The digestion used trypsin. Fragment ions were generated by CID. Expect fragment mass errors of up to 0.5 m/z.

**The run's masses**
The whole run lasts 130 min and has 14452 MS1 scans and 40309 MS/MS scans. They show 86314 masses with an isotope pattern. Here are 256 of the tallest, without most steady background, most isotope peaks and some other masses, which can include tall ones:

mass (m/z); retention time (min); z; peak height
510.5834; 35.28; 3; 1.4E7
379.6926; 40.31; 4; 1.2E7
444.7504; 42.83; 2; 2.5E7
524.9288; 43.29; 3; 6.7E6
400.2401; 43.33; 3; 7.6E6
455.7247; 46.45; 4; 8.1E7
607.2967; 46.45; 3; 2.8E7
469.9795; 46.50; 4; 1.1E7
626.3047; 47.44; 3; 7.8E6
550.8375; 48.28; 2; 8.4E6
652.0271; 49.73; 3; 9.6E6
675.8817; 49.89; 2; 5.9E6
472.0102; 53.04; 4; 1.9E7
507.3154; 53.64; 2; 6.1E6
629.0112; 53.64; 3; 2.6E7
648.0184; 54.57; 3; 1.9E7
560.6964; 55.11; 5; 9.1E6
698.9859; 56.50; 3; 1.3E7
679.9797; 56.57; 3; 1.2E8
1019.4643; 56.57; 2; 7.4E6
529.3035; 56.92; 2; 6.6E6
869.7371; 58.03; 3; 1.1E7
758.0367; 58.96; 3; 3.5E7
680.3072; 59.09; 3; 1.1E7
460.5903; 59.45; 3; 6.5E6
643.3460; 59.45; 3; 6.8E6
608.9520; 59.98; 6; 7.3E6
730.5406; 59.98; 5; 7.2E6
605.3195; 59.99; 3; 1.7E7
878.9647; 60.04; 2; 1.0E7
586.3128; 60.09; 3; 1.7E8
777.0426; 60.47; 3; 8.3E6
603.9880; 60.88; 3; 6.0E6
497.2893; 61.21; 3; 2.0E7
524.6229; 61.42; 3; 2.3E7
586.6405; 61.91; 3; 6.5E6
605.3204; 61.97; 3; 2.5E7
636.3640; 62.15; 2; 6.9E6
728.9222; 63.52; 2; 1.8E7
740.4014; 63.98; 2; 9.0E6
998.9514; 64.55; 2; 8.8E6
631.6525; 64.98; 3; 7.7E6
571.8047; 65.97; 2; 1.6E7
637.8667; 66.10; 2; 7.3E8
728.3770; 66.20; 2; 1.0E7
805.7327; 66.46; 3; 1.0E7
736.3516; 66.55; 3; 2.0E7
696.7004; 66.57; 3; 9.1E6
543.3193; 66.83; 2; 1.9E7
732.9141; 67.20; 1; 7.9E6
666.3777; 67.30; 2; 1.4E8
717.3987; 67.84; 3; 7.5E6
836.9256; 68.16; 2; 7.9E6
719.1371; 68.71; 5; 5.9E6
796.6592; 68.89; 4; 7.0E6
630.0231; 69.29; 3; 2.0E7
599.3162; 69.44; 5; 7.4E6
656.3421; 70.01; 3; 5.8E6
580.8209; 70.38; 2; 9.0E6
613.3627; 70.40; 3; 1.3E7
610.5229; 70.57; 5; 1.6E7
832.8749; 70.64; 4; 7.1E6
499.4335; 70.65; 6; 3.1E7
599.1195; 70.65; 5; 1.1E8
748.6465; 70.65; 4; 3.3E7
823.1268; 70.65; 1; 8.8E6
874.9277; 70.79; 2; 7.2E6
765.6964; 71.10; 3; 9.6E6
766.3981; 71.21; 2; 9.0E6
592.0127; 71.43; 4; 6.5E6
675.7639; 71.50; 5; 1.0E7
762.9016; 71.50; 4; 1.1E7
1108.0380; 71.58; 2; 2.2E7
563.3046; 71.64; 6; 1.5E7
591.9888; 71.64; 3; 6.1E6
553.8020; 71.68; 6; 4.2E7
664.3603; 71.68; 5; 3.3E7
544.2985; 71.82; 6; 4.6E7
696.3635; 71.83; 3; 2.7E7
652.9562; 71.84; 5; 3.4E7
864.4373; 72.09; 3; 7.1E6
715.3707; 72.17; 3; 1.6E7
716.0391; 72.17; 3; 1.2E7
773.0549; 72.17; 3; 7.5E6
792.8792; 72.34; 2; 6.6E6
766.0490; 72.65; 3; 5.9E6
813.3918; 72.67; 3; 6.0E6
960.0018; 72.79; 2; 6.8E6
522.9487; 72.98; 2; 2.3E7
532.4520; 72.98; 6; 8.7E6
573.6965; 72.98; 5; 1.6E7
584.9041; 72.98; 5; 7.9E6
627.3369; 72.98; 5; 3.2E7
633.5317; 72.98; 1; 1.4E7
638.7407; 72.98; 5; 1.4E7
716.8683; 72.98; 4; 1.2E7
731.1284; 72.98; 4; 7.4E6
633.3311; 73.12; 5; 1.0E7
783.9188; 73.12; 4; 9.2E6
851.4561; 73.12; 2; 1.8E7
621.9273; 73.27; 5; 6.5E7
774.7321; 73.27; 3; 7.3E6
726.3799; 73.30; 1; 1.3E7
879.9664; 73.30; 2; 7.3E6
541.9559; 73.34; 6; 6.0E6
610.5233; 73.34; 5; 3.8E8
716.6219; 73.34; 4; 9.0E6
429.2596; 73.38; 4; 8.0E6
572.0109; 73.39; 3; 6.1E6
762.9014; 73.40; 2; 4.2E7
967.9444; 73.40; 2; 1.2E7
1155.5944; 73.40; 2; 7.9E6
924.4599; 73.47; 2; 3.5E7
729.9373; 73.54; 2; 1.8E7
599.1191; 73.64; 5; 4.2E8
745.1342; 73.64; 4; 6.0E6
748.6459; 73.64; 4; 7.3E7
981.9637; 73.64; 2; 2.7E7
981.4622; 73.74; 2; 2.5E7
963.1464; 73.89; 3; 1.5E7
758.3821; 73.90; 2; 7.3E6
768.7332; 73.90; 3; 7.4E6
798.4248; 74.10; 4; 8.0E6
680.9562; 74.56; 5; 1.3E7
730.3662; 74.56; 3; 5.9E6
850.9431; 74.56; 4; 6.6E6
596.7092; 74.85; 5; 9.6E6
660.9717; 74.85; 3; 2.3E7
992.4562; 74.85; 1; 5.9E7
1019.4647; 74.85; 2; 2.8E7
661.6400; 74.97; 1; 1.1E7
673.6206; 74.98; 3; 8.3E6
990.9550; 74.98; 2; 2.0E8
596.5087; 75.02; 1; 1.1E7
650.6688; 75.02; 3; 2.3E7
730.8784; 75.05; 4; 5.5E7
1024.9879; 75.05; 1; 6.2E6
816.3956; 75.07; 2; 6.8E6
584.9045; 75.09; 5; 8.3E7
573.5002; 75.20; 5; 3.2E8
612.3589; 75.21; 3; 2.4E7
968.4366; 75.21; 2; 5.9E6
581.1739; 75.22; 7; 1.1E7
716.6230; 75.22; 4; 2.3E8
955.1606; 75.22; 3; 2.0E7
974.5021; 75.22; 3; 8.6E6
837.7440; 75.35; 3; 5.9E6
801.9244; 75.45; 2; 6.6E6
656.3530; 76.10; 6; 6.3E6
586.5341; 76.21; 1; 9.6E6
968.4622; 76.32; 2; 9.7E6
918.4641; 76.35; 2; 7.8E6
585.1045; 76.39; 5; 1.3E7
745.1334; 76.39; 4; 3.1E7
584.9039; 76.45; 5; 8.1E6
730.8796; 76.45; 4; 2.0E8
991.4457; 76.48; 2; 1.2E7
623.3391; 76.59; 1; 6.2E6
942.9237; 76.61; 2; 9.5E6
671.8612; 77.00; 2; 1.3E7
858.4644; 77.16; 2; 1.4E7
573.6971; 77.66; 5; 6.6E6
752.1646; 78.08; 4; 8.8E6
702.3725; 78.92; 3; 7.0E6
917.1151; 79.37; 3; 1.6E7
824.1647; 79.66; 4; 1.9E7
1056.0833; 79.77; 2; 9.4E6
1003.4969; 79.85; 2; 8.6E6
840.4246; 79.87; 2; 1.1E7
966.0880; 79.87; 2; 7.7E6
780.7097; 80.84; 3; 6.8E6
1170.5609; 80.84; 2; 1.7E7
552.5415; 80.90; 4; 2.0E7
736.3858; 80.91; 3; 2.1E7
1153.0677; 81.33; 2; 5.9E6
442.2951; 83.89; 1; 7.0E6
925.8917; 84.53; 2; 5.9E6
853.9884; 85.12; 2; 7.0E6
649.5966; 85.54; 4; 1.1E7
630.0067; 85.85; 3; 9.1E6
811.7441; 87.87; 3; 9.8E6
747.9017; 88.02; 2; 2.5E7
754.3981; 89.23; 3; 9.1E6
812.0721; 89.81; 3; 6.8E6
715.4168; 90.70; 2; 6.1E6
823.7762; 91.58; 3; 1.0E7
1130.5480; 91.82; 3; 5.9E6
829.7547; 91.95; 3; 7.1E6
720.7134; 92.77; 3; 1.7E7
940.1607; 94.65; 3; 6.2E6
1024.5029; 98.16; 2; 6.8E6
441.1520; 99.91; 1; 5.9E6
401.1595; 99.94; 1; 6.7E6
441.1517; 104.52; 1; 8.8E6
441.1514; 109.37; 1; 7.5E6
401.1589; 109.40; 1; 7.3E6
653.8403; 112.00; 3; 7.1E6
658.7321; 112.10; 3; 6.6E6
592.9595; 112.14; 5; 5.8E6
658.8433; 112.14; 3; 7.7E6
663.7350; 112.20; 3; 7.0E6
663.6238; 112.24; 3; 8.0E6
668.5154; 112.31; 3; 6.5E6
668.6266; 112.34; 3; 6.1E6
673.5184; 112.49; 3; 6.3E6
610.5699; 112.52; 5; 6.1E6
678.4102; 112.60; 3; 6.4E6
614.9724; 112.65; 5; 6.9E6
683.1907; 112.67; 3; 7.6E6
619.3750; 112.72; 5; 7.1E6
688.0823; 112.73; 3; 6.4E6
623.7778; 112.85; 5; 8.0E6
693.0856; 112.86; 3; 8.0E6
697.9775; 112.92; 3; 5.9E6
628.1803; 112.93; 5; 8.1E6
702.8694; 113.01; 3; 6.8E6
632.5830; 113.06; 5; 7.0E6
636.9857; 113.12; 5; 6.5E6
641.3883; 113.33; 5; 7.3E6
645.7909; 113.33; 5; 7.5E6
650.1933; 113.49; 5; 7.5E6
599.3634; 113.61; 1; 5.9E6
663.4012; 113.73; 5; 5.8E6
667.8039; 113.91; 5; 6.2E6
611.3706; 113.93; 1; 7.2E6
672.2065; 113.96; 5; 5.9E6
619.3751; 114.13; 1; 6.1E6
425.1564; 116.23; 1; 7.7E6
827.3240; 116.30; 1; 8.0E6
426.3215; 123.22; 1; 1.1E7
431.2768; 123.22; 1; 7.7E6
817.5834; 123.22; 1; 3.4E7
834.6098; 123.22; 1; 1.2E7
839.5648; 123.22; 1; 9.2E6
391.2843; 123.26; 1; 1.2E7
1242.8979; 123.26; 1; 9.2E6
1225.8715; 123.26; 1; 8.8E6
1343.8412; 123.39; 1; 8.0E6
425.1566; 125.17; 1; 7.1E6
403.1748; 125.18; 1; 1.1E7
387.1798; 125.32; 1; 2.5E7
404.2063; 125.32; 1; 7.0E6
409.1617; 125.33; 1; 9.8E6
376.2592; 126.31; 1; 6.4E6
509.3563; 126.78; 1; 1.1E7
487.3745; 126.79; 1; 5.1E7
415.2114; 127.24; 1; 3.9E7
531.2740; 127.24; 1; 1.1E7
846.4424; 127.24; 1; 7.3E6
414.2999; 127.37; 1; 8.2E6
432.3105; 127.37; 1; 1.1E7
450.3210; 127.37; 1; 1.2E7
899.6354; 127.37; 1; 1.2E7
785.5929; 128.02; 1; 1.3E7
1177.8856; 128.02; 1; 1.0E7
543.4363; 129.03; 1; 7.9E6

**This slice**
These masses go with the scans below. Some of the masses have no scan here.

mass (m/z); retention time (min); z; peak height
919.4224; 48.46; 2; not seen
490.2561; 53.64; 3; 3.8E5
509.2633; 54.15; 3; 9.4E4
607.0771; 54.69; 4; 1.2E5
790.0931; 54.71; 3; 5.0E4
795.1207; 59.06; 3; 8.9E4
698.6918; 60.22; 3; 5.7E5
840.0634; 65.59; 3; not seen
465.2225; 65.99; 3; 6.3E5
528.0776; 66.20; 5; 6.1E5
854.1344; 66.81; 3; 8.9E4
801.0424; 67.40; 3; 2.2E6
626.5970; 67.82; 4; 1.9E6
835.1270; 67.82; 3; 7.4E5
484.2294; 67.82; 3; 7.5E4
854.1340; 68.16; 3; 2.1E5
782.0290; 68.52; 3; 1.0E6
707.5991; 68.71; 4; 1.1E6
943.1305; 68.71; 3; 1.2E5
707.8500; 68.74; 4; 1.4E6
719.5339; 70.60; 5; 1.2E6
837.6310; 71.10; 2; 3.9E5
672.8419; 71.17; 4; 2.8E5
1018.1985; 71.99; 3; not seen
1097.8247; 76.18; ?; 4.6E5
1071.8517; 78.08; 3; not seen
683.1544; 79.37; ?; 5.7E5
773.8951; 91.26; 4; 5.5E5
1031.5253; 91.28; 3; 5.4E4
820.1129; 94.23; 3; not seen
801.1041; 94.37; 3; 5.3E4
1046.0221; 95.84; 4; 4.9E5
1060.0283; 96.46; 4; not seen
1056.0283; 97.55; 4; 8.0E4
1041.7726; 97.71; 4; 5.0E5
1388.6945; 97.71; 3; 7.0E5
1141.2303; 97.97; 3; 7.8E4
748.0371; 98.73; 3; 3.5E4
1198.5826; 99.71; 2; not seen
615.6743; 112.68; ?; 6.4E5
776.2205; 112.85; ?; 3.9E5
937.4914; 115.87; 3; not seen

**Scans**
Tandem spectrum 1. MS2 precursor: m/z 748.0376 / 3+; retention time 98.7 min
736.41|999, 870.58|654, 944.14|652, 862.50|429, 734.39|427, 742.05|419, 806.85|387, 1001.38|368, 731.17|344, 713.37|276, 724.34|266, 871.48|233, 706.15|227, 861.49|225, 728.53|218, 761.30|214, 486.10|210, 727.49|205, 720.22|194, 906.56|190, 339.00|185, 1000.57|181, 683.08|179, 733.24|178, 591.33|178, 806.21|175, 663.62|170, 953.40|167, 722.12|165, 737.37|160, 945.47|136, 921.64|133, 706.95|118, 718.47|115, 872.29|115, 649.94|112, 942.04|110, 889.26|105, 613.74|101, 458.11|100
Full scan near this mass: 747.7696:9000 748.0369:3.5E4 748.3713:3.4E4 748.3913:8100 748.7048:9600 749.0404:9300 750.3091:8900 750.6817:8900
Match: QNLFQEADDFLC(+57.02)TFLPRK
Conf.: 0.99
Other possibilities: none
Fragment matches:
  591.33 y9^2
  761.30 y6
  806.85 y13^2
  870.58 y14^2
  921.64 y7
  944.14 y15^2
  1000.57 y16^2

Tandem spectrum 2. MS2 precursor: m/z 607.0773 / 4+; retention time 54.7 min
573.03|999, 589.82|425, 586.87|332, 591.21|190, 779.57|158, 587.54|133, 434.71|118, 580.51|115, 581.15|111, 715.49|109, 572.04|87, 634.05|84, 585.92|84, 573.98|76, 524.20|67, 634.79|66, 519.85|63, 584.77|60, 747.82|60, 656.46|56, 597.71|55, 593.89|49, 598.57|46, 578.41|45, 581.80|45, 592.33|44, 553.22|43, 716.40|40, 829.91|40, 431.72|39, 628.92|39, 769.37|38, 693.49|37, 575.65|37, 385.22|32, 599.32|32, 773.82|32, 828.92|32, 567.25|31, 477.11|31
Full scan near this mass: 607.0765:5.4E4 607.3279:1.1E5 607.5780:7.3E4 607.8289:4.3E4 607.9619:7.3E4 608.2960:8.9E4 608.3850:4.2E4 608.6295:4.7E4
Match: RELQELVQYPVEH(+57.02)PDKFLK
Conf.: 0.20
Other possibilities: RELQELVQYPVEHPDK(+57.02)FLK (confidence 0.10); RELQELVQYPVE(+57.02)HPDKFLK (confidence 0.05)
Fragment matches under the best match:
  434.71 b7^2
  580.51 b9^2
  628.92 b10^2
  634.05 y10^2
  656.46 b5
  715.49 y11^2
  769.37 b6
  779.57 y12^2
  828.92 y13^2

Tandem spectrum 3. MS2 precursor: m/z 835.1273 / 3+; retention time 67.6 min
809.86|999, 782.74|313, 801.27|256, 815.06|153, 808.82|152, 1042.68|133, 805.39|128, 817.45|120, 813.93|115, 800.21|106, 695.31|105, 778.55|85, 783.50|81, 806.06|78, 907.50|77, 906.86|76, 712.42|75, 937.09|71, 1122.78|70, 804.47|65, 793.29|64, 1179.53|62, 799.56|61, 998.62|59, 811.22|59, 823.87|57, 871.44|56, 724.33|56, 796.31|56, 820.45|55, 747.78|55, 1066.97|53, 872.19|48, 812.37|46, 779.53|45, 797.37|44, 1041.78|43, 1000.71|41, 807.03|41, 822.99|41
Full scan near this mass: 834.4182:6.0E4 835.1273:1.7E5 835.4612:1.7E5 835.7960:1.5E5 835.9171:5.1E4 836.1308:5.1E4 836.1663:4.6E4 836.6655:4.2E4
Match: LGYSPLHQAAQQGHTDIVTLLLK
Conf.: 0.90
Other possibilities: none
Fragment matches:
  695.31 y19^3
  778.55 y21^3
  799.56 y7
  804.47 y15^2
  937.09 y17^2
  998.62 y9-NH3
  1122.78 b21^2

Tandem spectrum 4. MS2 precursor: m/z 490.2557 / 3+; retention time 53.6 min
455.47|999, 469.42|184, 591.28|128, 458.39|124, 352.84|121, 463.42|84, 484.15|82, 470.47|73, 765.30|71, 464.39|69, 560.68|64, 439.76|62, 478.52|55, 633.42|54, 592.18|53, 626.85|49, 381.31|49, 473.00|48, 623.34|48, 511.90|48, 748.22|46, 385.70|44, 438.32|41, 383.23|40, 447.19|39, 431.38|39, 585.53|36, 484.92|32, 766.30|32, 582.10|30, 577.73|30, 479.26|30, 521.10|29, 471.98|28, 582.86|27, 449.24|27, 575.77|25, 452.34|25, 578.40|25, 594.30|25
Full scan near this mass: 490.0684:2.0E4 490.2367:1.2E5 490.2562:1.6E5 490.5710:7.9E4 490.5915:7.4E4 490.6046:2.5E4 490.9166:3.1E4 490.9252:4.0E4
Match: RSFSILGNFQDGK
Conf.: 0.99
Other possibilities: none
Fragment matches:
  352.84 b6^2
  447.19 y4
  484.15 precursor-H2O^3
  591.28 b5
  592.18 b5 iso1
  594.30 y5
  765.30 y7
  766.30 y7 iso1

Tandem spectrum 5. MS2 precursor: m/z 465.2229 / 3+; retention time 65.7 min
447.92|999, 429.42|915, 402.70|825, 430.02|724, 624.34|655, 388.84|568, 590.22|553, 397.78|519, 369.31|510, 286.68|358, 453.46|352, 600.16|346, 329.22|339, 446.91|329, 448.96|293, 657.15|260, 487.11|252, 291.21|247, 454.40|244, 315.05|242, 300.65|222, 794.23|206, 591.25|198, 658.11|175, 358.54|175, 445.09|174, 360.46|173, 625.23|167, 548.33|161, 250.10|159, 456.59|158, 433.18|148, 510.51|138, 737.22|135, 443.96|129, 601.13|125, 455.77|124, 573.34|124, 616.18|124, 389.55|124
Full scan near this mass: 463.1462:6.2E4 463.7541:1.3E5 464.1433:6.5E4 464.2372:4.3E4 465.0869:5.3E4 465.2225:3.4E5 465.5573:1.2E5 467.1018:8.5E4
Match: DHSFLGFEWQK
Conf.: 0.99
Other possibilities: none
Fragment matches:
  300.65 b5^2
  329.22 b6^2
  369.31 y5^2
  397.78 y6^2
  402.70 b7^2
  487.11 b4
  590.22 y4
  591.25 y4 iso1
  600.16 b5
  601.13 b5 iso1
  624.34 b10^2
  657.15 b6
  737.22 y5
  794.23 y6

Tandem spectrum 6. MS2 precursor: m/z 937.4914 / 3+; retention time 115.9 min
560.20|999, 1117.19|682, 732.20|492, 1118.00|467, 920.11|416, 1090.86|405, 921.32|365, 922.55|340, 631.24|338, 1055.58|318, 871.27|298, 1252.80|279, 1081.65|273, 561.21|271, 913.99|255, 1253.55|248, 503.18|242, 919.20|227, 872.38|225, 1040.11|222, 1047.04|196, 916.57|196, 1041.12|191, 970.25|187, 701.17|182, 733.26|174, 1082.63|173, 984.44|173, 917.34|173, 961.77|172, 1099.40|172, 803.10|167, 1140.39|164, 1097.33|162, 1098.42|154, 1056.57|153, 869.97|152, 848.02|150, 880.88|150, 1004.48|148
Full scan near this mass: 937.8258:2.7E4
Match: ITAASAVSGIIADLDTTIM(+15.99)FATAGTLNR
Conf.: 0.90
Other possibilities: none
Fragment matches:
  503.18 y4
  560.20 y5
  561.21 y5 iso1
  631.24 y6
  701.17 b8
  732.20 y7
  733.26 y7 iso1
  803.10 y8
  871.27 b10
  913.99 y17^2
  970.25 y18^2
  984.44 b11
  1004.48 b20^2
  1040.11 b21^2
  1055.58 b12 or y20^2
  1081.65 b22-H2O^2
  1090.86 b22^2
  1097.33 y10
  1099.40 y21^2
  1117.19 b23-H2O^2
  1252.80 b26-H2O^2

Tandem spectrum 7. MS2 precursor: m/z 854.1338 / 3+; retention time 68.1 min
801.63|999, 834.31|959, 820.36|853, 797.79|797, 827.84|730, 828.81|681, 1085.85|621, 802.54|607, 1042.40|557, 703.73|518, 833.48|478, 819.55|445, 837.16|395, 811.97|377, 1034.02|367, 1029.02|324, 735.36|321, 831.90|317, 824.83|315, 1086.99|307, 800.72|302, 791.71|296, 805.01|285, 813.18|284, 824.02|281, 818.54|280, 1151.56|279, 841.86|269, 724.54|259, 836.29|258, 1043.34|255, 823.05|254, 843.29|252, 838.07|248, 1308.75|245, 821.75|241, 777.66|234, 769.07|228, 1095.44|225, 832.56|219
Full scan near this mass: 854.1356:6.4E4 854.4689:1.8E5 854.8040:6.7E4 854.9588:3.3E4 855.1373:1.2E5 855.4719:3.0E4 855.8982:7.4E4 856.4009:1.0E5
Match: (+57.02)-LGYSPLHQAAQQGHTDIVTLLLK
Conf.: 0.35
Other possibilities: none
Fragment matches:
  769.07 y14^2
  797.79 y22^3
  824.02 b15^2
  1042.40 y19^2
  1085.85 y20^2
  1095.44 b10
  1151.56 b21^2

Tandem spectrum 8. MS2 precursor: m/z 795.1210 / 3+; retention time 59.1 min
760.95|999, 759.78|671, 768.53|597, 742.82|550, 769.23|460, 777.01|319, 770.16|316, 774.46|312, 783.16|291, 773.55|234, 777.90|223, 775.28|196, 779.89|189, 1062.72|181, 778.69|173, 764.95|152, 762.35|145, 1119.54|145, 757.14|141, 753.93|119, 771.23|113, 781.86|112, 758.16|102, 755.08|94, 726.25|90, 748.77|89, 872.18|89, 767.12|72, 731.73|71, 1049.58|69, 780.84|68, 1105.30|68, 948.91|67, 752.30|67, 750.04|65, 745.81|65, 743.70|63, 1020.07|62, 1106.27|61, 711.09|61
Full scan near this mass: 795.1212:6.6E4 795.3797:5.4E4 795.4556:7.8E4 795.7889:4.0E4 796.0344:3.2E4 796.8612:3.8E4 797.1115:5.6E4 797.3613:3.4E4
Match: IRTNLLQVC(+57.02)ERIPTISTQLK
Conf.: 0.60
Other possibilities: none
Fragment matches:
  1062.72 b18^2
  1119.54 b19^2

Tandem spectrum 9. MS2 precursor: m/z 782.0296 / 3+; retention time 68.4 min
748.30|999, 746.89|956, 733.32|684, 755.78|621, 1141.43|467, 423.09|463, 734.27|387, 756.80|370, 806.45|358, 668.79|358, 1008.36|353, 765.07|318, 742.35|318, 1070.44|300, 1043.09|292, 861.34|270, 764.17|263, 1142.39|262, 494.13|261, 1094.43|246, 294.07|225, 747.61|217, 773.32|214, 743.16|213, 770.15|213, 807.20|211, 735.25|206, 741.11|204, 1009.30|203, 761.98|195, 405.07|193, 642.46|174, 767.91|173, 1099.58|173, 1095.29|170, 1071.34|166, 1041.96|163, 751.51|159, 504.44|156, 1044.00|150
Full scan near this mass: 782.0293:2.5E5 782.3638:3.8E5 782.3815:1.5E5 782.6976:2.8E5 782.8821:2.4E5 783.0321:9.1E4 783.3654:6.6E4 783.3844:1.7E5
Match: KDLQDAENFFQFQGDADDLK
Conf.: 0.90
Other possibilities: none
Fragment matches:
  642.46 y11^2
  668.79 b11^2
  733.32 y7
  734.27 y7 iso1
  742.35 b12^2
  773.32 y13^2
  806.45 b13^2
  861.34 y8
  1008.36 y9
  1009.30 y9 iso1
  1041.96 y18-H2O^2
  1043.09 b18^2
  1099.58 b19^2 or y19-H2O^2

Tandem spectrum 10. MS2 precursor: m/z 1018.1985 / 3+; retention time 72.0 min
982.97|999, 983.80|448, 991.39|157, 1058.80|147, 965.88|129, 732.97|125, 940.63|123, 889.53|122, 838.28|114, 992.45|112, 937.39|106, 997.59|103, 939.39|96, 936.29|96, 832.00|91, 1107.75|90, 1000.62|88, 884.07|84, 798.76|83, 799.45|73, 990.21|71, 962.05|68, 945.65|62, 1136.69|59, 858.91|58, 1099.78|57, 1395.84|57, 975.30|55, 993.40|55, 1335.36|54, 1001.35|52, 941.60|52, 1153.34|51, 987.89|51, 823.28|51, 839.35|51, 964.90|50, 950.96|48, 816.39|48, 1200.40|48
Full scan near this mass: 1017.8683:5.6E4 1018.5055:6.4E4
Match: VYIYLQRPAGIDPTPTLTLTGQDEFSR with an M+1 precursor
Conf.: 0.90
Other possibilities: none
Fragment matches:
  732.97 y13^2
  832.00 y15^2
  838.28 y7
  839.35 y7 iso1
  889.53 y16^2
  936.29 b7
  939.39 y8
  991.39 b18-H2O^2
  1000.62 b18^2
  1058.80 y20^2
  1107.75 b20^2
  1153.34 y10

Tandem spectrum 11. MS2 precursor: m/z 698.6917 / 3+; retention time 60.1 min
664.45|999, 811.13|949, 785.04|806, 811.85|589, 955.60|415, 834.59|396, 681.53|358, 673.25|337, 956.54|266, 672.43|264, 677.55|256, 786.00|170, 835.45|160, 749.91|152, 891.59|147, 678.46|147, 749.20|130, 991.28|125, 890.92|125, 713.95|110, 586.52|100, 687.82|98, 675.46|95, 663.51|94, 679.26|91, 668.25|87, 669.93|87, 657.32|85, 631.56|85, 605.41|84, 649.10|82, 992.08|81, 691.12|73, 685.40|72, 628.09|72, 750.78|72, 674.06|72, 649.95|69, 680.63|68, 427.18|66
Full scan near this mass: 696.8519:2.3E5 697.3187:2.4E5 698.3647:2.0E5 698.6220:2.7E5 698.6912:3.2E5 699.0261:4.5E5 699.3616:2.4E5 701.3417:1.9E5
Match: IAELVAAEFFDQGDRERK
Conf.: 0.90
Other possibilities: none
Fragment matches:
  427.18 b4
  668.25 b7 or b12^2
  685.40 y5-H2O
  713.95 y11^2
  785.04 y13^2
  834.59 y14^2
  890.92 y15^2
  955.60 y16^2
  991.28 y17^2

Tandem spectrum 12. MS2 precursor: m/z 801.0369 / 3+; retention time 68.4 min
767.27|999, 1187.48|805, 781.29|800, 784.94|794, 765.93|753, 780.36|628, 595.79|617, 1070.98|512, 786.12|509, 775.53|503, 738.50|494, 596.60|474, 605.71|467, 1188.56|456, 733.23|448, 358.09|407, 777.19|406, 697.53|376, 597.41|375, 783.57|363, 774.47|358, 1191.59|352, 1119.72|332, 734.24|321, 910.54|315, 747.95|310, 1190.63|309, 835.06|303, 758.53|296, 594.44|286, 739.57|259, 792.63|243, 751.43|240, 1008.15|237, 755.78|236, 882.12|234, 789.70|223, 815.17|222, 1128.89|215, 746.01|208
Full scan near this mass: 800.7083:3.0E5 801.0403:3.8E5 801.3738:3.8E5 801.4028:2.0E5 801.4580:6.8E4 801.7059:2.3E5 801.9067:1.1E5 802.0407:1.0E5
Match: no confident match

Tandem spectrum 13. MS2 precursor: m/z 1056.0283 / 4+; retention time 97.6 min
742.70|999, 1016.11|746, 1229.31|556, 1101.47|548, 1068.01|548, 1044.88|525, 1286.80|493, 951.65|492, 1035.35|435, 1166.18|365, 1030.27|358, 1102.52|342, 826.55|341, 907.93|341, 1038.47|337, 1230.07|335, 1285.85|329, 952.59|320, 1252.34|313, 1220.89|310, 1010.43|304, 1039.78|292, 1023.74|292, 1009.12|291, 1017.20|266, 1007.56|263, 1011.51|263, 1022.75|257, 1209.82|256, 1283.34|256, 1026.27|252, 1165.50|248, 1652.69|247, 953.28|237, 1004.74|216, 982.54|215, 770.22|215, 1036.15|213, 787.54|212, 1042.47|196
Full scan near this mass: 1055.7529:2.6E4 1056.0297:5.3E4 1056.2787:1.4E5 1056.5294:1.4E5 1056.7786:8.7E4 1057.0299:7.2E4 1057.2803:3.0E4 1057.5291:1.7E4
Match: QNLLQAAGNVGQASGELLQQIGESDTDPH(+57.02)FQDVLMQLAK
Conf.: 0.15
Other possibilities: QNLLQAAGNVGQASGELLQQIGESDTDPHFQDVLM(+57.02)QLAK (confidence 0.10); QNLLQAAGNVGQASGELLQQIGESDTDPHFQD(+57.02)VLMQLAK (confidence 0.05)
Fragment matches under the best match:
  907.93 y15^2
  951.65 y16^2
  1016.11 y17^2
  1068.01 b21^2
  1101.47 y19^2
  1165.50 y20^2
  1229.31 y21^2
  1285.85 y22^2
  1652.69 b31^2

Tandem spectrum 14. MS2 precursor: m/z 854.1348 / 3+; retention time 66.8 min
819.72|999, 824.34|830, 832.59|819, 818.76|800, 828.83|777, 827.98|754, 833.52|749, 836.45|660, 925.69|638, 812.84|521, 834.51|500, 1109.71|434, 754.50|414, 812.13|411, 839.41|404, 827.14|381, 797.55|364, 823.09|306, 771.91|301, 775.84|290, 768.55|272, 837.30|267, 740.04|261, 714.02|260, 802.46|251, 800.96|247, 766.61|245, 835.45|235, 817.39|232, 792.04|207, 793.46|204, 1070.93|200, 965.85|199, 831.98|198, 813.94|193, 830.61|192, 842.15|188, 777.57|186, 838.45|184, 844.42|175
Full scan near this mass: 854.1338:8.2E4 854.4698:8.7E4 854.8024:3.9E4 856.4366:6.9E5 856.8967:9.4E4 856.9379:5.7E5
Match: LGYSPLHQAAQQGH(+57.02)TDIVTLLLK
Conf.: 0.20
Other possibilities: (+57.02)-LGYSPLHQAAQQGHTDIVTLLLK (confidence 0.05)
Fragment matches under the best match:
  768.55 b7
  797.55 y14^2 or y21^3
  965.85 y17^2
  1070.93 y19^2

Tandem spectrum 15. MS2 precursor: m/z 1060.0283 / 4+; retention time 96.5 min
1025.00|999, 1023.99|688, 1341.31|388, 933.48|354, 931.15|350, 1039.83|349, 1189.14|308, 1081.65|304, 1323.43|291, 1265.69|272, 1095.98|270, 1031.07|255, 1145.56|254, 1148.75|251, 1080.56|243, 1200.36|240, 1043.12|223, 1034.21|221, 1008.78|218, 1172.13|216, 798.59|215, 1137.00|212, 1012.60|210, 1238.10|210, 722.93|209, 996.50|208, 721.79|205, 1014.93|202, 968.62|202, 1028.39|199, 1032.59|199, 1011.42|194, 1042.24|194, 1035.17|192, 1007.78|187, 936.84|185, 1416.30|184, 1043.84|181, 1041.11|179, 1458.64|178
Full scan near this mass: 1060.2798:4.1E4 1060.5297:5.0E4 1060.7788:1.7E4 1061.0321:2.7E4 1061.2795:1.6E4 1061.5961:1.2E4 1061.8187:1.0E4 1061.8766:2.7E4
Match: unidentified

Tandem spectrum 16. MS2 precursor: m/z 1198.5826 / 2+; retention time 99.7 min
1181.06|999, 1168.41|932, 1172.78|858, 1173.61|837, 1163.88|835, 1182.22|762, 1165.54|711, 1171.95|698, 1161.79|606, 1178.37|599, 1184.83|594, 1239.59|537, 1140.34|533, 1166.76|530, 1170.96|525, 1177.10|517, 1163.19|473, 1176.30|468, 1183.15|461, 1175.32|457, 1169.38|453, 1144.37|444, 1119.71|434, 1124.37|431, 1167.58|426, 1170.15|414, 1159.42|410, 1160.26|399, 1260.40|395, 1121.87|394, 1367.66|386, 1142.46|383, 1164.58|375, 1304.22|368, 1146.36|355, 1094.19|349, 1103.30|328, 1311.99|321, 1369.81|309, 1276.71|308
Match: GQEDGDVGDGVEGPVQEVLDLLR
Conf.: 0.60
Other possibilities: none
Fragment matches:
  1367.66 y12

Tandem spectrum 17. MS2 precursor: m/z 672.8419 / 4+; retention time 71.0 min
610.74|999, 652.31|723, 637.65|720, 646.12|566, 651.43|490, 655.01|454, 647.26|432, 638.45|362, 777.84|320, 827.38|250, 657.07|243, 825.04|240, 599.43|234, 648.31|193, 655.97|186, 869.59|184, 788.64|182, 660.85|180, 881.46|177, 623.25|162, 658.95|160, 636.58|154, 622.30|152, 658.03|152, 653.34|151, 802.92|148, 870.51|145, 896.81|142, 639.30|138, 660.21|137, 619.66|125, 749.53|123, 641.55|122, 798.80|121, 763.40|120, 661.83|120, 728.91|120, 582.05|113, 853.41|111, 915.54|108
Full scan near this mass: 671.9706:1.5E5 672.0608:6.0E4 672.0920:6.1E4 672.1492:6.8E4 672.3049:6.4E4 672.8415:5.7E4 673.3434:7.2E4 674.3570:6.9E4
Match: no peptide assigned

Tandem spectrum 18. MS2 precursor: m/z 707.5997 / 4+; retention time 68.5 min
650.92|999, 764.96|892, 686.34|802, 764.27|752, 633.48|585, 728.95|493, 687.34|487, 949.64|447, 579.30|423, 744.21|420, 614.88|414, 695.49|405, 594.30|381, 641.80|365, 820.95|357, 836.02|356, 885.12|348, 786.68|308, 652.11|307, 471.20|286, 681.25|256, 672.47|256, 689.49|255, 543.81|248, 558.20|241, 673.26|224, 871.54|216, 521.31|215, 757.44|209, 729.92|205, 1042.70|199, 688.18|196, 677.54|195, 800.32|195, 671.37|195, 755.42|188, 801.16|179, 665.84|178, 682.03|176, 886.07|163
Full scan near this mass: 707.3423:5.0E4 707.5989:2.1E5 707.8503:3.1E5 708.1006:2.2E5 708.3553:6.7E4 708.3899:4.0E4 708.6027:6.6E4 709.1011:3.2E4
Match: C(+57.02)DRVDQLTAQLADLAARGEGESPQAR
Conf.: 0.99
Other possibilities: none
Fragment matches:
  471.20 y4
  543.81 y10^2
  558.20 y5
  579.30 y11^2
  594.30 b10^2
  614.88 y12^2
  633.48 b17^3
  650.92 b11^2
  671.37 y13^2
  686.34 b12^2
  695.49 b19^3
  728.95 y14^2
  744.21 y7
  755.42 y15-H2O^2
  764.27 y15^2
  786.68 b22^3
  800.32 b14^2
  820.95 y16^2
  836.02 b15^2
  871.54 b16^2
  885.12 y17^2
  949.64 b17^2
  1042.70 b19^2

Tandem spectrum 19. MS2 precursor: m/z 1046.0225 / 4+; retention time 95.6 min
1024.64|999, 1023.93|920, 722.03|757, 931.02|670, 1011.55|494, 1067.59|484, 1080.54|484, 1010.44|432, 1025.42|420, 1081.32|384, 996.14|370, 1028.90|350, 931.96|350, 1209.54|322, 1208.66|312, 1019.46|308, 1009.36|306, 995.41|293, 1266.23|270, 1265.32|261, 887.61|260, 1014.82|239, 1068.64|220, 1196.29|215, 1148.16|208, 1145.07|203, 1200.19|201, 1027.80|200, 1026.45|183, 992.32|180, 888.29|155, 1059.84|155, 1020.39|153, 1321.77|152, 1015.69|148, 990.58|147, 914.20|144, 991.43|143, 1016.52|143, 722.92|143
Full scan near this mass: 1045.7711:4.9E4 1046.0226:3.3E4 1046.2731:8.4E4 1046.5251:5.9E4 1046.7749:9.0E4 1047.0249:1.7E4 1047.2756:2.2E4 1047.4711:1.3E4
Match: QNLLQAAGNVGQASGELLQQIGESDTDPHFQDVLM(+15.99)QLAK with an M+1 precursor
Conf.: 0.85
Other possibilities: none
Fragment matches:
  887.61 y15^2
  931.02 y16^2
  992.32 b10-NH3
  995.41 y17^2
  996.14 y27^3
  1009.36 b10
  1023.93 y18^2
  1067.59 b21^2
  1080.54 y19^2
  1208.66 y21^2 or y10
  1265.32 y22^2 or b13
  1321.77 y23^2

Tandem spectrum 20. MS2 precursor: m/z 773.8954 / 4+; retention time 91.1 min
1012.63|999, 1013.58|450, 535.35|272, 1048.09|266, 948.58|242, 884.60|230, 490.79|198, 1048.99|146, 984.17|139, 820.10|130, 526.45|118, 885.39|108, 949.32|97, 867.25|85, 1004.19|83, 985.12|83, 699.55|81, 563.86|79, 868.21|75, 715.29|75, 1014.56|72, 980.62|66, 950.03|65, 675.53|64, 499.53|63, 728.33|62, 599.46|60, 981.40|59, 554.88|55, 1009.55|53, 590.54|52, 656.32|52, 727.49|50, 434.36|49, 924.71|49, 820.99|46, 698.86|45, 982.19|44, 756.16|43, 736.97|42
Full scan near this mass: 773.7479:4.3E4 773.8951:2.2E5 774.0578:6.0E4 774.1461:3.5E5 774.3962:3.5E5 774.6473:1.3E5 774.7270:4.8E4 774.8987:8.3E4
Match: EHEAFLASLAGAQEDFNYLLELDKQIK
Conf.: 0.90
Other possibilities: none
Fragment matches:
  535.35 b10^2
  563.86 b11^2
  599.46 b12^2
  820.10 y13^2
  867.25 b8-H2O
  884.60 y14^2
  948.58 y15^2
  984.17 y16^2
  1012.63 y17^2
  1048.09 y18^2

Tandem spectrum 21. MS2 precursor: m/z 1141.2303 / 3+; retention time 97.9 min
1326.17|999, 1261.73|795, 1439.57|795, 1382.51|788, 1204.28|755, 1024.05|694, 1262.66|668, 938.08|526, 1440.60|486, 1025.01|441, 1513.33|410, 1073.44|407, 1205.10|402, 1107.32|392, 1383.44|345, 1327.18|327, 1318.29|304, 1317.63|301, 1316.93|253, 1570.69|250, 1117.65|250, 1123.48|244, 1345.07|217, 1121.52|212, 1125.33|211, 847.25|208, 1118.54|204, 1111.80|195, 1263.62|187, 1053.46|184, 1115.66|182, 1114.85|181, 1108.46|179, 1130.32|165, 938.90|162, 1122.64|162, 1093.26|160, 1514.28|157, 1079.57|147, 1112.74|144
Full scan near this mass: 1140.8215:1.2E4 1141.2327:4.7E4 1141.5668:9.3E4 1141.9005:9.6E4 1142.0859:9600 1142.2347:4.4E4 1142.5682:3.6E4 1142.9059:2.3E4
Match: APNDFNLQDFNVGDYIQAVLDRNLAENISR
Conf.: 0.90
Other possibilities: none
Fragment matches:
  938.08 y16^2
  1024.05 y18^2
  1073.44 y19^2
  1204.28 y21^2
  1261.73 y22^2
  1382.51 y24^2
  1439.57 y25^2
  1570.69 y27^2

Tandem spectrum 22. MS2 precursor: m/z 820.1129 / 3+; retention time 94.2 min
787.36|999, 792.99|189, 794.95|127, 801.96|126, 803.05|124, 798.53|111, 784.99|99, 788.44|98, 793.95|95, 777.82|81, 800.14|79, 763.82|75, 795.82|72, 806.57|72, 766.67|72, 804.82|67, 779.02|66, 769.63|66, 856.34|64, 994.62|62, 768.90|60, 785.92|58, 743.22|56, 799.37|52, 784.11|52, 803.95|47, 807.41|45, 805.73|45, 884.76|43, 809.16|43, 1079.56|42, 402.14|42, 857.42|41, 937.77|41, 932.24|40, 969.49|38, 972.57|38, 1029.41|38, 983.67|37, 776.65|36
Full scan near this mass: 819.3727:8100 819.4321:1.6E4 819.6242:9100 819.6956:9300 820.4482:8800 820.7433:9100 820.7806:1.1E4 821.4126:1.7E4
Match: (+57.02)-TVEVPYKGDVENTILDILGGLR
Conf.: 0.35
Other possibilities: none
Fragment matches:
  402.14 y4
  792.99 y15^2 or b14-H2O^2
  801.96 b14^2
  969.49 y9
  972.57 b17^2

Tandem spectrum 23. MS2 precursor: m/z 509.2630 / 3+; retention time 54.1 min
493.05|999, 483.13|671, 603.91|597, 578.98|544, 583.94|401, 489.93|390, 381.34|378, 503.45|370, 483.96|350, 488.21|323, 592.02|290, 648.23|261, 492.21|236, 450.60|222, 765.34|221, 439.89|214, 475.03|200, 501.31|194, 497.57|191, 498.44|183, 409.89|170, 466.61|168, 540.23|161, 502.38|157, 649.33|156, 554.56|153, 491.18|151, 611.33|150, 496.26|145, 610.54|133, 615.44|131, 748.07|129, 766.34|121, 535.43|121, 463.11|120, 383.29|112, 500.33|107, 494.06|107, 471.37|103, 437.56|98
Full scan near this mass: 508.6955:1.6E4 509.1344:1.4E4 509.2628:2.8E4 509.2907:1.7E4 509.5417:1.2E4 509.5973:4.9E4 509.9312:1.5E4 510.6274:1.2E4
Match: (+57.02)-RSFSILGNFQDGK
Conf.: 0.35
Other possibilities: none
Fragment matches:
  381.34 b6^2
  383.29 y7^2
  409.89 b7^2
  439.89 y8^2
  496.26 y9^2
  503.45 precursor-H2O^3
  540.23 b9^2 or y10^2
  765.34 y7
  766.34 y7 iso1

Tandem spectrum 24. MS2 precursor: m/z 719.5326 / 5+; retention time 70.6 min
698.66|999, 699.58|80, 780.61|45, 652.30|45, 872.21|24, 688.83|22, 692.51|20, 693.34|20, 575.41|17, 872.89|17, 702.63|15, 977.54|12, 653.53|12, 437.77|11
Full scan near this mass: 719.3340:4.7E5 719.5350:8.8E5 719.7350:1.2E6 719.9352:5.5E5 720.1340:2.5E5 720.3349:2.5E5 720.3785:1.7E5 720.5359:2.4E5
Match: none found

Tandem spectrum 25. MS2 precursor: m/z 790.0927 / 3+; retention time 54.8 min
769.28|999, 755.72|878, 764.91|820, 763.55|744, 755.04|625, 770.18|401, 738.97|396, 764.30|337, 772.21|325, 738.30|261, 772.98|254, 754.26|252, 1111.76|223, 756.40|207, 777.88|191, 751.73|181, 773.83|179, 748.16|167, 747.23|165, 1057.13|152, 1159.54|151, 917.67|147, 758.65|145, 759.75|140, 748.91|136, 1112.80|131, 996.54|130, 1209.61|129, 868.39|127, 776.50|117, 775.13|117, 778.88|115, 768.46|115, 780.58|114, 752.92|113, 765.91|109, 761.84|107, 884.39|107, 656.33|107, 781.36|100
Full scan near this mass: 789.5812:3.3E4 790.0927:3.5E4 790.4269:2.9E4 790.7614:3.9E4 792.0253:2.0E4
Match: RELQELVQYPVEHPDKFLK
Conf.: 0.99
Other possibilities: none
Fragment matches:
  656.33 b5
  738.30 y18^3
  747.23 y6
  769.28 b6
  770.18 b6 iso1
  868.39 b7
  884.39 y7
  917.67 b15^2
  996.54 b8
  1111.76 b18^2
  1159.54 b9
  1209.61 y10

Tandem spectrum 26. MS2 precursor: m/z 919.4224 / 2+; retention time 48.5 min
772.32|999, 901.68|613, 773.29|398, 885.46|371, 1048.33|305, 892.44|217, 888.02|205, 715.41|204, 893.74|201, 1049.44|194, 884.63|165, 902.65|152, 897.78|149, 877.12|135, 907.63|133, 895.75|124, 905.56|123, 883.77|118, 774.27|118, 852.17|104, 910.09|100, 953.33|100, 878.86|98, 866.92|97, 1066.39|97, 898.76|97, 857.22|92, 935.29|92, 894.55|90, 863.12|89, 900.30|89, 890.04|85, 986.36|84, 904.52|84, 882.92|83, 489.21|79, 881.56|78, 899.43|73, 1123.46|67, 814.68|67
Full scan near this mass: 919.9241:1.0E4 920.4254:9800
Match: (+57.02)-LC(+57.02)QDYDTIGPEGGSLR
Conf.: 0.30
Other possibilities: none
Fragment matches:
  489.21 y5
  715.41 y7
  772.32 y8
  773.29 y8 iso1
  852.17 b6
  885.46 y9
  935.29 b7-H2O
  953.33 b7
  986.36 y10
  1048.33 b8-H2O
  1049.44 b8-H2O iso1
  1066.39 b8
  1123.46 b9

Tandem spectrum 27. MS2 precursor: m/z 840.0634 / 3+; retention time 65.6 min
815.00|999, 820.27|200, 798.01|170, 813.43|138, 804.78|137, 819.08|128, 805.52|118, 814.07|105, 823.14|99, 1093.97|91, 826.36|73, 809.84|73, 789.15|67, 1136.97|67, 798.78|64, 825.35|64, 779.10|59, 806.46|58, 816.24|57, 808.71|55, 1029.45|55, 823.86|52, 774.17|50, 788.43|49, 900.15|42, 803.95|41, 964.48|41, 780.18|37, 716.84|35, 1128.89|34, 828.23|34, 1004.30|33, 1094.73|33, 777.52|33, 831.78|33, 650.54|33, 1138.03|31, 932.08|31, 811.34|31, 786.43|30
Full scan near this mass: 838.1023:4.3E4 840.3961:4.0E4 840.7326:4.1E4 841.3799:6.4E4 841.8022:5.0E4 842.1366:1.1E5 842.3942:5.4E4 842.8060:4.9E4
Match: not identified

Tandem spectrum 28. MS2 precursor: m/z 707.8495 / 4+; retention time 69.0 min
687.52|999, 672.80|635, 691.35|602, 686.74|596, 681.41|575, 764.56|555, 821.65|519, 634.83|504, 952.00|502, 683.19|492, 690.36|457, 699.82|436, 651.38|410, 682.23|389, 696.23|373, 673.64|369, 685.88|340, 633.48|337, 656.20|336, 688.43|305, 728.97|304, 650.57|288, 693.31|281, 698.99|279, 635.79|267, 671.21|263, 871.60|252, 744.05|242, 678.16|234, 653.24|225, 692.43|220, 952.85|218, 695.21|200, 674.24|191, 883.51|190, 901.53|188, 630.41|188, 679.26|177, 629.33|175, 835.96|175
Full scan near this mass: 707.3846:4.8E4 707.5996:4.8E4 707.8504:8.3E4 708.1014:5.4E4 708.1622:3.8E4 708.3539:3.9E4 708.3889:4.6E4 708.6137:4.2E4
Match: unassigned

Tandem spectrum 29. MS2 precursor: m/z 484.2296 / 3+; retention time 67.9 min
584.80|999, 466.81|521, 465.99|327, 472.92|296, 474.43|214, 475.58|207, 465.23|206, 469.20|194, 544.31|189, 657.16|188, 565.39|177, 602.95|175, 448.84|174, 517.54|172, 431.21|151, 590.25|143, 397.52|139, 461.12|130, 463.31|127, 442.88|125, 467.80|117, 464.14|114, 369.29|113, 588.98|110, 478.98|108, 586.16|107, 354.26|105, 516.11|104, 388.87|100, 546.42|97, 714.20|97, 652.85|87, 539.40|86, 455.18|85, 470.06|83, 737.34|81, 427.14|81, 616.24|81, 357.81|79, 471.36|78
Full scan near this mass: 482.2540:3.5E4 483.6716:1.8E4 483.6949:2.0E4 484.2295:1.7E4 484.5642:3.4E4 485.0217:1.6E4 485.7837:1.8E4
Match: (+57.02)-DHSFLGFEWQK
Conf.: 0.40
Other possibilities: DH(+57.02)SFLGFEWQK (confidence 0.20); D(+57.02)HSFLGFEWQK (confidence 0.05)
Fragment matches under the best match:
  357.81 b6^2
  369.29 y5^2
  431.21 b7^2
  461.12 y3
  544.31 b4
  588.98 b9^2
  590.25 y4
  652.85 b10^2
  657.16 b5
  714.20 b6
  737.34 y5

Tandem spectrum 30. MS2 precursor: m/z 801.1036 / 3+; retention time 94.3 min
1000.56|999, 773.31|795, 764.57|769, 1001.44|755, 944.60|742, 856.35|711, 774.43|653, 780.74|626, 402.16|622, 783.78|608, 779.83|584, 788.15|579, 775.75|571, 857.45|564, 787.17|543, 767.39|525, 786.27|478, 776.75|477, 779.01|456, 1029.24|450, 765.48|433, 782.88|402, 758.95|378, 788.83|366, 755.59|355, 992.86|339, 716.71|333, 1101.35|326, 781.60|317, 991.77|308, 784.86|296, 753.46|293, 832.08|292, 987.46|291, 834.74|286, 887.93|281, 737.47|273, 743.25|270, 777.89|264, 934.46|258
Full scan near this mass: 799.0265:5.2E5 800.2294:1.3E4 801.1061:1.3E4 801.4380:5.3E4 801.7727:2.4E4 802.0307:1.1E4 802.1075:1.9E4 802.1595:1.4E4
Match: TVEVPYKGDVENTILDILGGLR
Conf.: 0.90
Other possibilities: none
Fragment matches:
  402.16 y4
  716.71 b13^2
  743.25 y7
  764.57 y14^2
  773.31 b14^2
  856.35 y8
  887.93 b16^2
  987.46 y18^2
  1000.56 b18^2
  1029.24 b19^2
  1101.35 y20^2

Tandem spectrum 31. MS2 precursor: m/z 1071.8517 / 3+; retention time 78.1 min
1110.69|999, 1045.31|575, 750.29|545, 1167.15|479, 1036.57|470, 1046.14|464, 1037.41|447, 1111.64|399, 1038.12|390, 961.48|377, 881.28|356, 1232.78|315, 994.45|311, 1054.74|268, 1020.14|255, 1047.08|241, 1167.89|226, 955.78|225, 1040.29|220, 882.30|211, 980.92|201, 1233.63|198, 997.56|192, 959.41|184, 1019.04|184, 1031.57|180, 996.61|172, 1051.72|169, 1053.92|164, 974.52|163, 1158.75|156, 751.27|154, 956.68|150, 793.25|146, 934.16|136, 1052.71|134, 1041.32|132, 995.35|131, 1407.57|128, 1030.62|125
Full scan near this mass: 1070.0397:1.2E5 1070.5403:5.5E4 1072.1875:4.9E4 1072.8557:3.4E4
Match: (+57.02)-VVLHDGDPNEPVSDYINANIIMPEFETK
Conf.: 0.30
Other possibilities: VVLH(+57.02)DGDPNEPVSDYINANIIMPEFETK (confidence 0.05)
Fragment matches under the best match:
  750.29 y6
  751.27 y6 iso1
  793.25 b7
  881.28 y7
  882.30 y7 iso1
  961.48 b17^2
  994.45 y8
  995.35 y8 iso1
  1020.14 y27^3
  1053.92 b19^2
  1110.69 b20^2
  1167.15 b21^2
  1232.78 b22^2

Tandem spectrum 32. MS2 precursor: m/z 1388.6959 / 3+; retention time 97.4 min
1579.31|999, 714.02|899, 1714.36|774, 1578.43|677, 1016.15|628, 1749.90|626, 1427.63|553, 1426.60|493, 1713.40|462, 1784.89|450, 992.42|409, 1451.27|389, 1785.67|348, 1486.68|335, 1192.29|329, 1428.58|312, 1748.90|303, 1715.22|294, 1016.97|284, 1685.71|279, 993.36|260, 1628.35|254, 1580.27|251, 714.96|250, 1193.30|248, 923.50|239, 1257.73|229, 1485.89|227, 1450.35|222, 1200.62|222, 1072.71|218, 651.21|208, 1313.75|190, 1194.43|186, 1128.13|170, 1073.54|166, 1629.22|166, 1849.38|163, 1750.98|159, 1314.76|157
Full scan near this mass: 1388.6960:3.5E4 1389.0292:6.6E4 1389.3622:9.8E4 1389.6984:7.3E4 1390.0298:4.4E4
Match: QNLLQAAGNVGQASGELLQQIGESDTDPHFQDVLMQLAK
Conf.: 0.90
Other possibilities: none
Fragment matches:
  651.21 b6-NH3
  714.02 y12^2
  992.42 b10-NH3
  993.36 b10-NH3 iso1
  1016.15 y18^2
  1072.71 y19^2
  1200.62 y21^2
  1313.75 y23^2
  1426.60 y12
  1450.35 y26^2
  1485.89 y27^2
  1486.68 b29^2
  1578.43 y29^2
  1713.40 y32^2
  1748.90 y33^2

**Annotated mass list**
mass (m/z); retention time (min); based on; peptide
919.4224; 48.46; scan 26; (+57.02)-LC(+57.02)QDYDTIGPEGGSLR (only a guess)
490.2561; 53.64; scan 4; RSFSILGNFQDGK
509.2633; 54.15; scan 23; (+57.02)-RSFSILGNFQDGK (only a guess)
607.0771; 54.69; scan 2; RELQELVQYPVEH(+57.02)PDKFLK (only a guess)
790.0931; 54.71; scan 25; RELQELVQYPVEHPDKFLK
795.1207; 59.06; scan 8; IRTNLLQVC(+57.02)ERIPTISTQLK (uncertain)
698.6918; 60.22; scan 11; IAELVAAEFFDQGDRERK
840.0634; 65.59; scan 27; unknown
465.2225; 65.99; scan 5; DHSFLGFEWQK
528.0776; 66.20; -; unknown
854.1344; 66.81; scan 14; LGYSPLHQAAQQGH(+57.02)TDIVTLLLK (only a guess)
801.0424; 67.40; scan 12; unknown
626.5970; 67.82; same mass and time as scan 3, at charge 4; LGYSPLHQAAQQGHTDIVTLLLK
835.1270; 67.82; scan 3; LGYSPLHQAAQQGHTDIVTLLLK
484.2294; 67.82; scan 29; (+57.02)-DHSFLGFEWQK (only a guess)
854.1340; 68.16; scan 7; (+57.02)-LGYSPLHQAAQQGHTDIVTLLLK (only a guess)
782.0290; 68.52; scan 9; KDLQDAENFFQFQGDADDLK
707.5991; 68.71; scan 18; C(+57.02)DRVDQLTAQLADLAARGEGESPQAR
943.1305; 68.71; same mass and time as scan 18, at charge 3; C(+57.02)DRVDQLTAQLADLAARGEGESPQAR
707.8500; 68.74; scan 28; unknown
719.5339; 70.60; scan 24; unknown
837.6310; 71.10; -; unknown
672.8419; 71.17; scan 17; unknown
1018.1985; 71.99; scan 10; VYIYLQRPAGIDPTPTLTLTGQDEFSR with an M+1 precursor
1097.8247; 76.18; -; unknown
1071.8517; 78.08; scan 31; (+57.02)-VVLHDGDPNEPVSDYINANIIMPEFETK (only a guess)
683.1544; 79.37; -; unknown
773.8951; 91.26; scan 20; EHEAFLASLAGAQEDFNYLLELDKQIK
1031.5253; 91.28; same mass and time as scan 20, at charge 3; EHEAFLASLAGAQEDFNYLLELDKQIK
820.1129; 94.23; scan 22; (+57.02)-TVEVPYKGDVENTILDILGGLR (only a guess)
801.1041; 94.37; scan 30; TVEVPYKGDVENTILDILGGLR
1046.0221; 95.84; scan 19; QNLLQAAGNVGQASGELLQQIGESDTDPHFQDVLM(+15.99)QLAK with an M+1 precursor
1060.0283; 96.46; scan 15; unknown
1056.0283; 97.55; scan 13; QNLLQAAGNVGQASGELLQQIGESDTDPH(+57.02)FQDVLMQLAK (only a guess)
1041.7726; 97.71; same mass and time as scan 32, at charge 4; QNLLQAAGNVGQASGELLQQIGESDTDPHFQDVLMQLAK
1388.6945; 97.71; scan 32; QNLLQAAGNVGQASGELLQQIGESDTDPHFQDVLMQLAK
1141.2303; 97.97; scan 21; APNDFNLQDFNVGDYIQAVLDRNLAENISR
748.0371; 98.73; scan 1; QNLFQEADDFLC(+57.02)TFLPRK
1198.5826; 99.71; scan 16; GQEDGDVGDGVEGPVQEVLDLLR (uncertain)
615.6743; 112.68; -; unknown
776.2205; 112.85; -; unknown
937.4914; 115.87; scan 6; ITAASAVSGIIADLDTTIM(+15.99)FATAGTLNR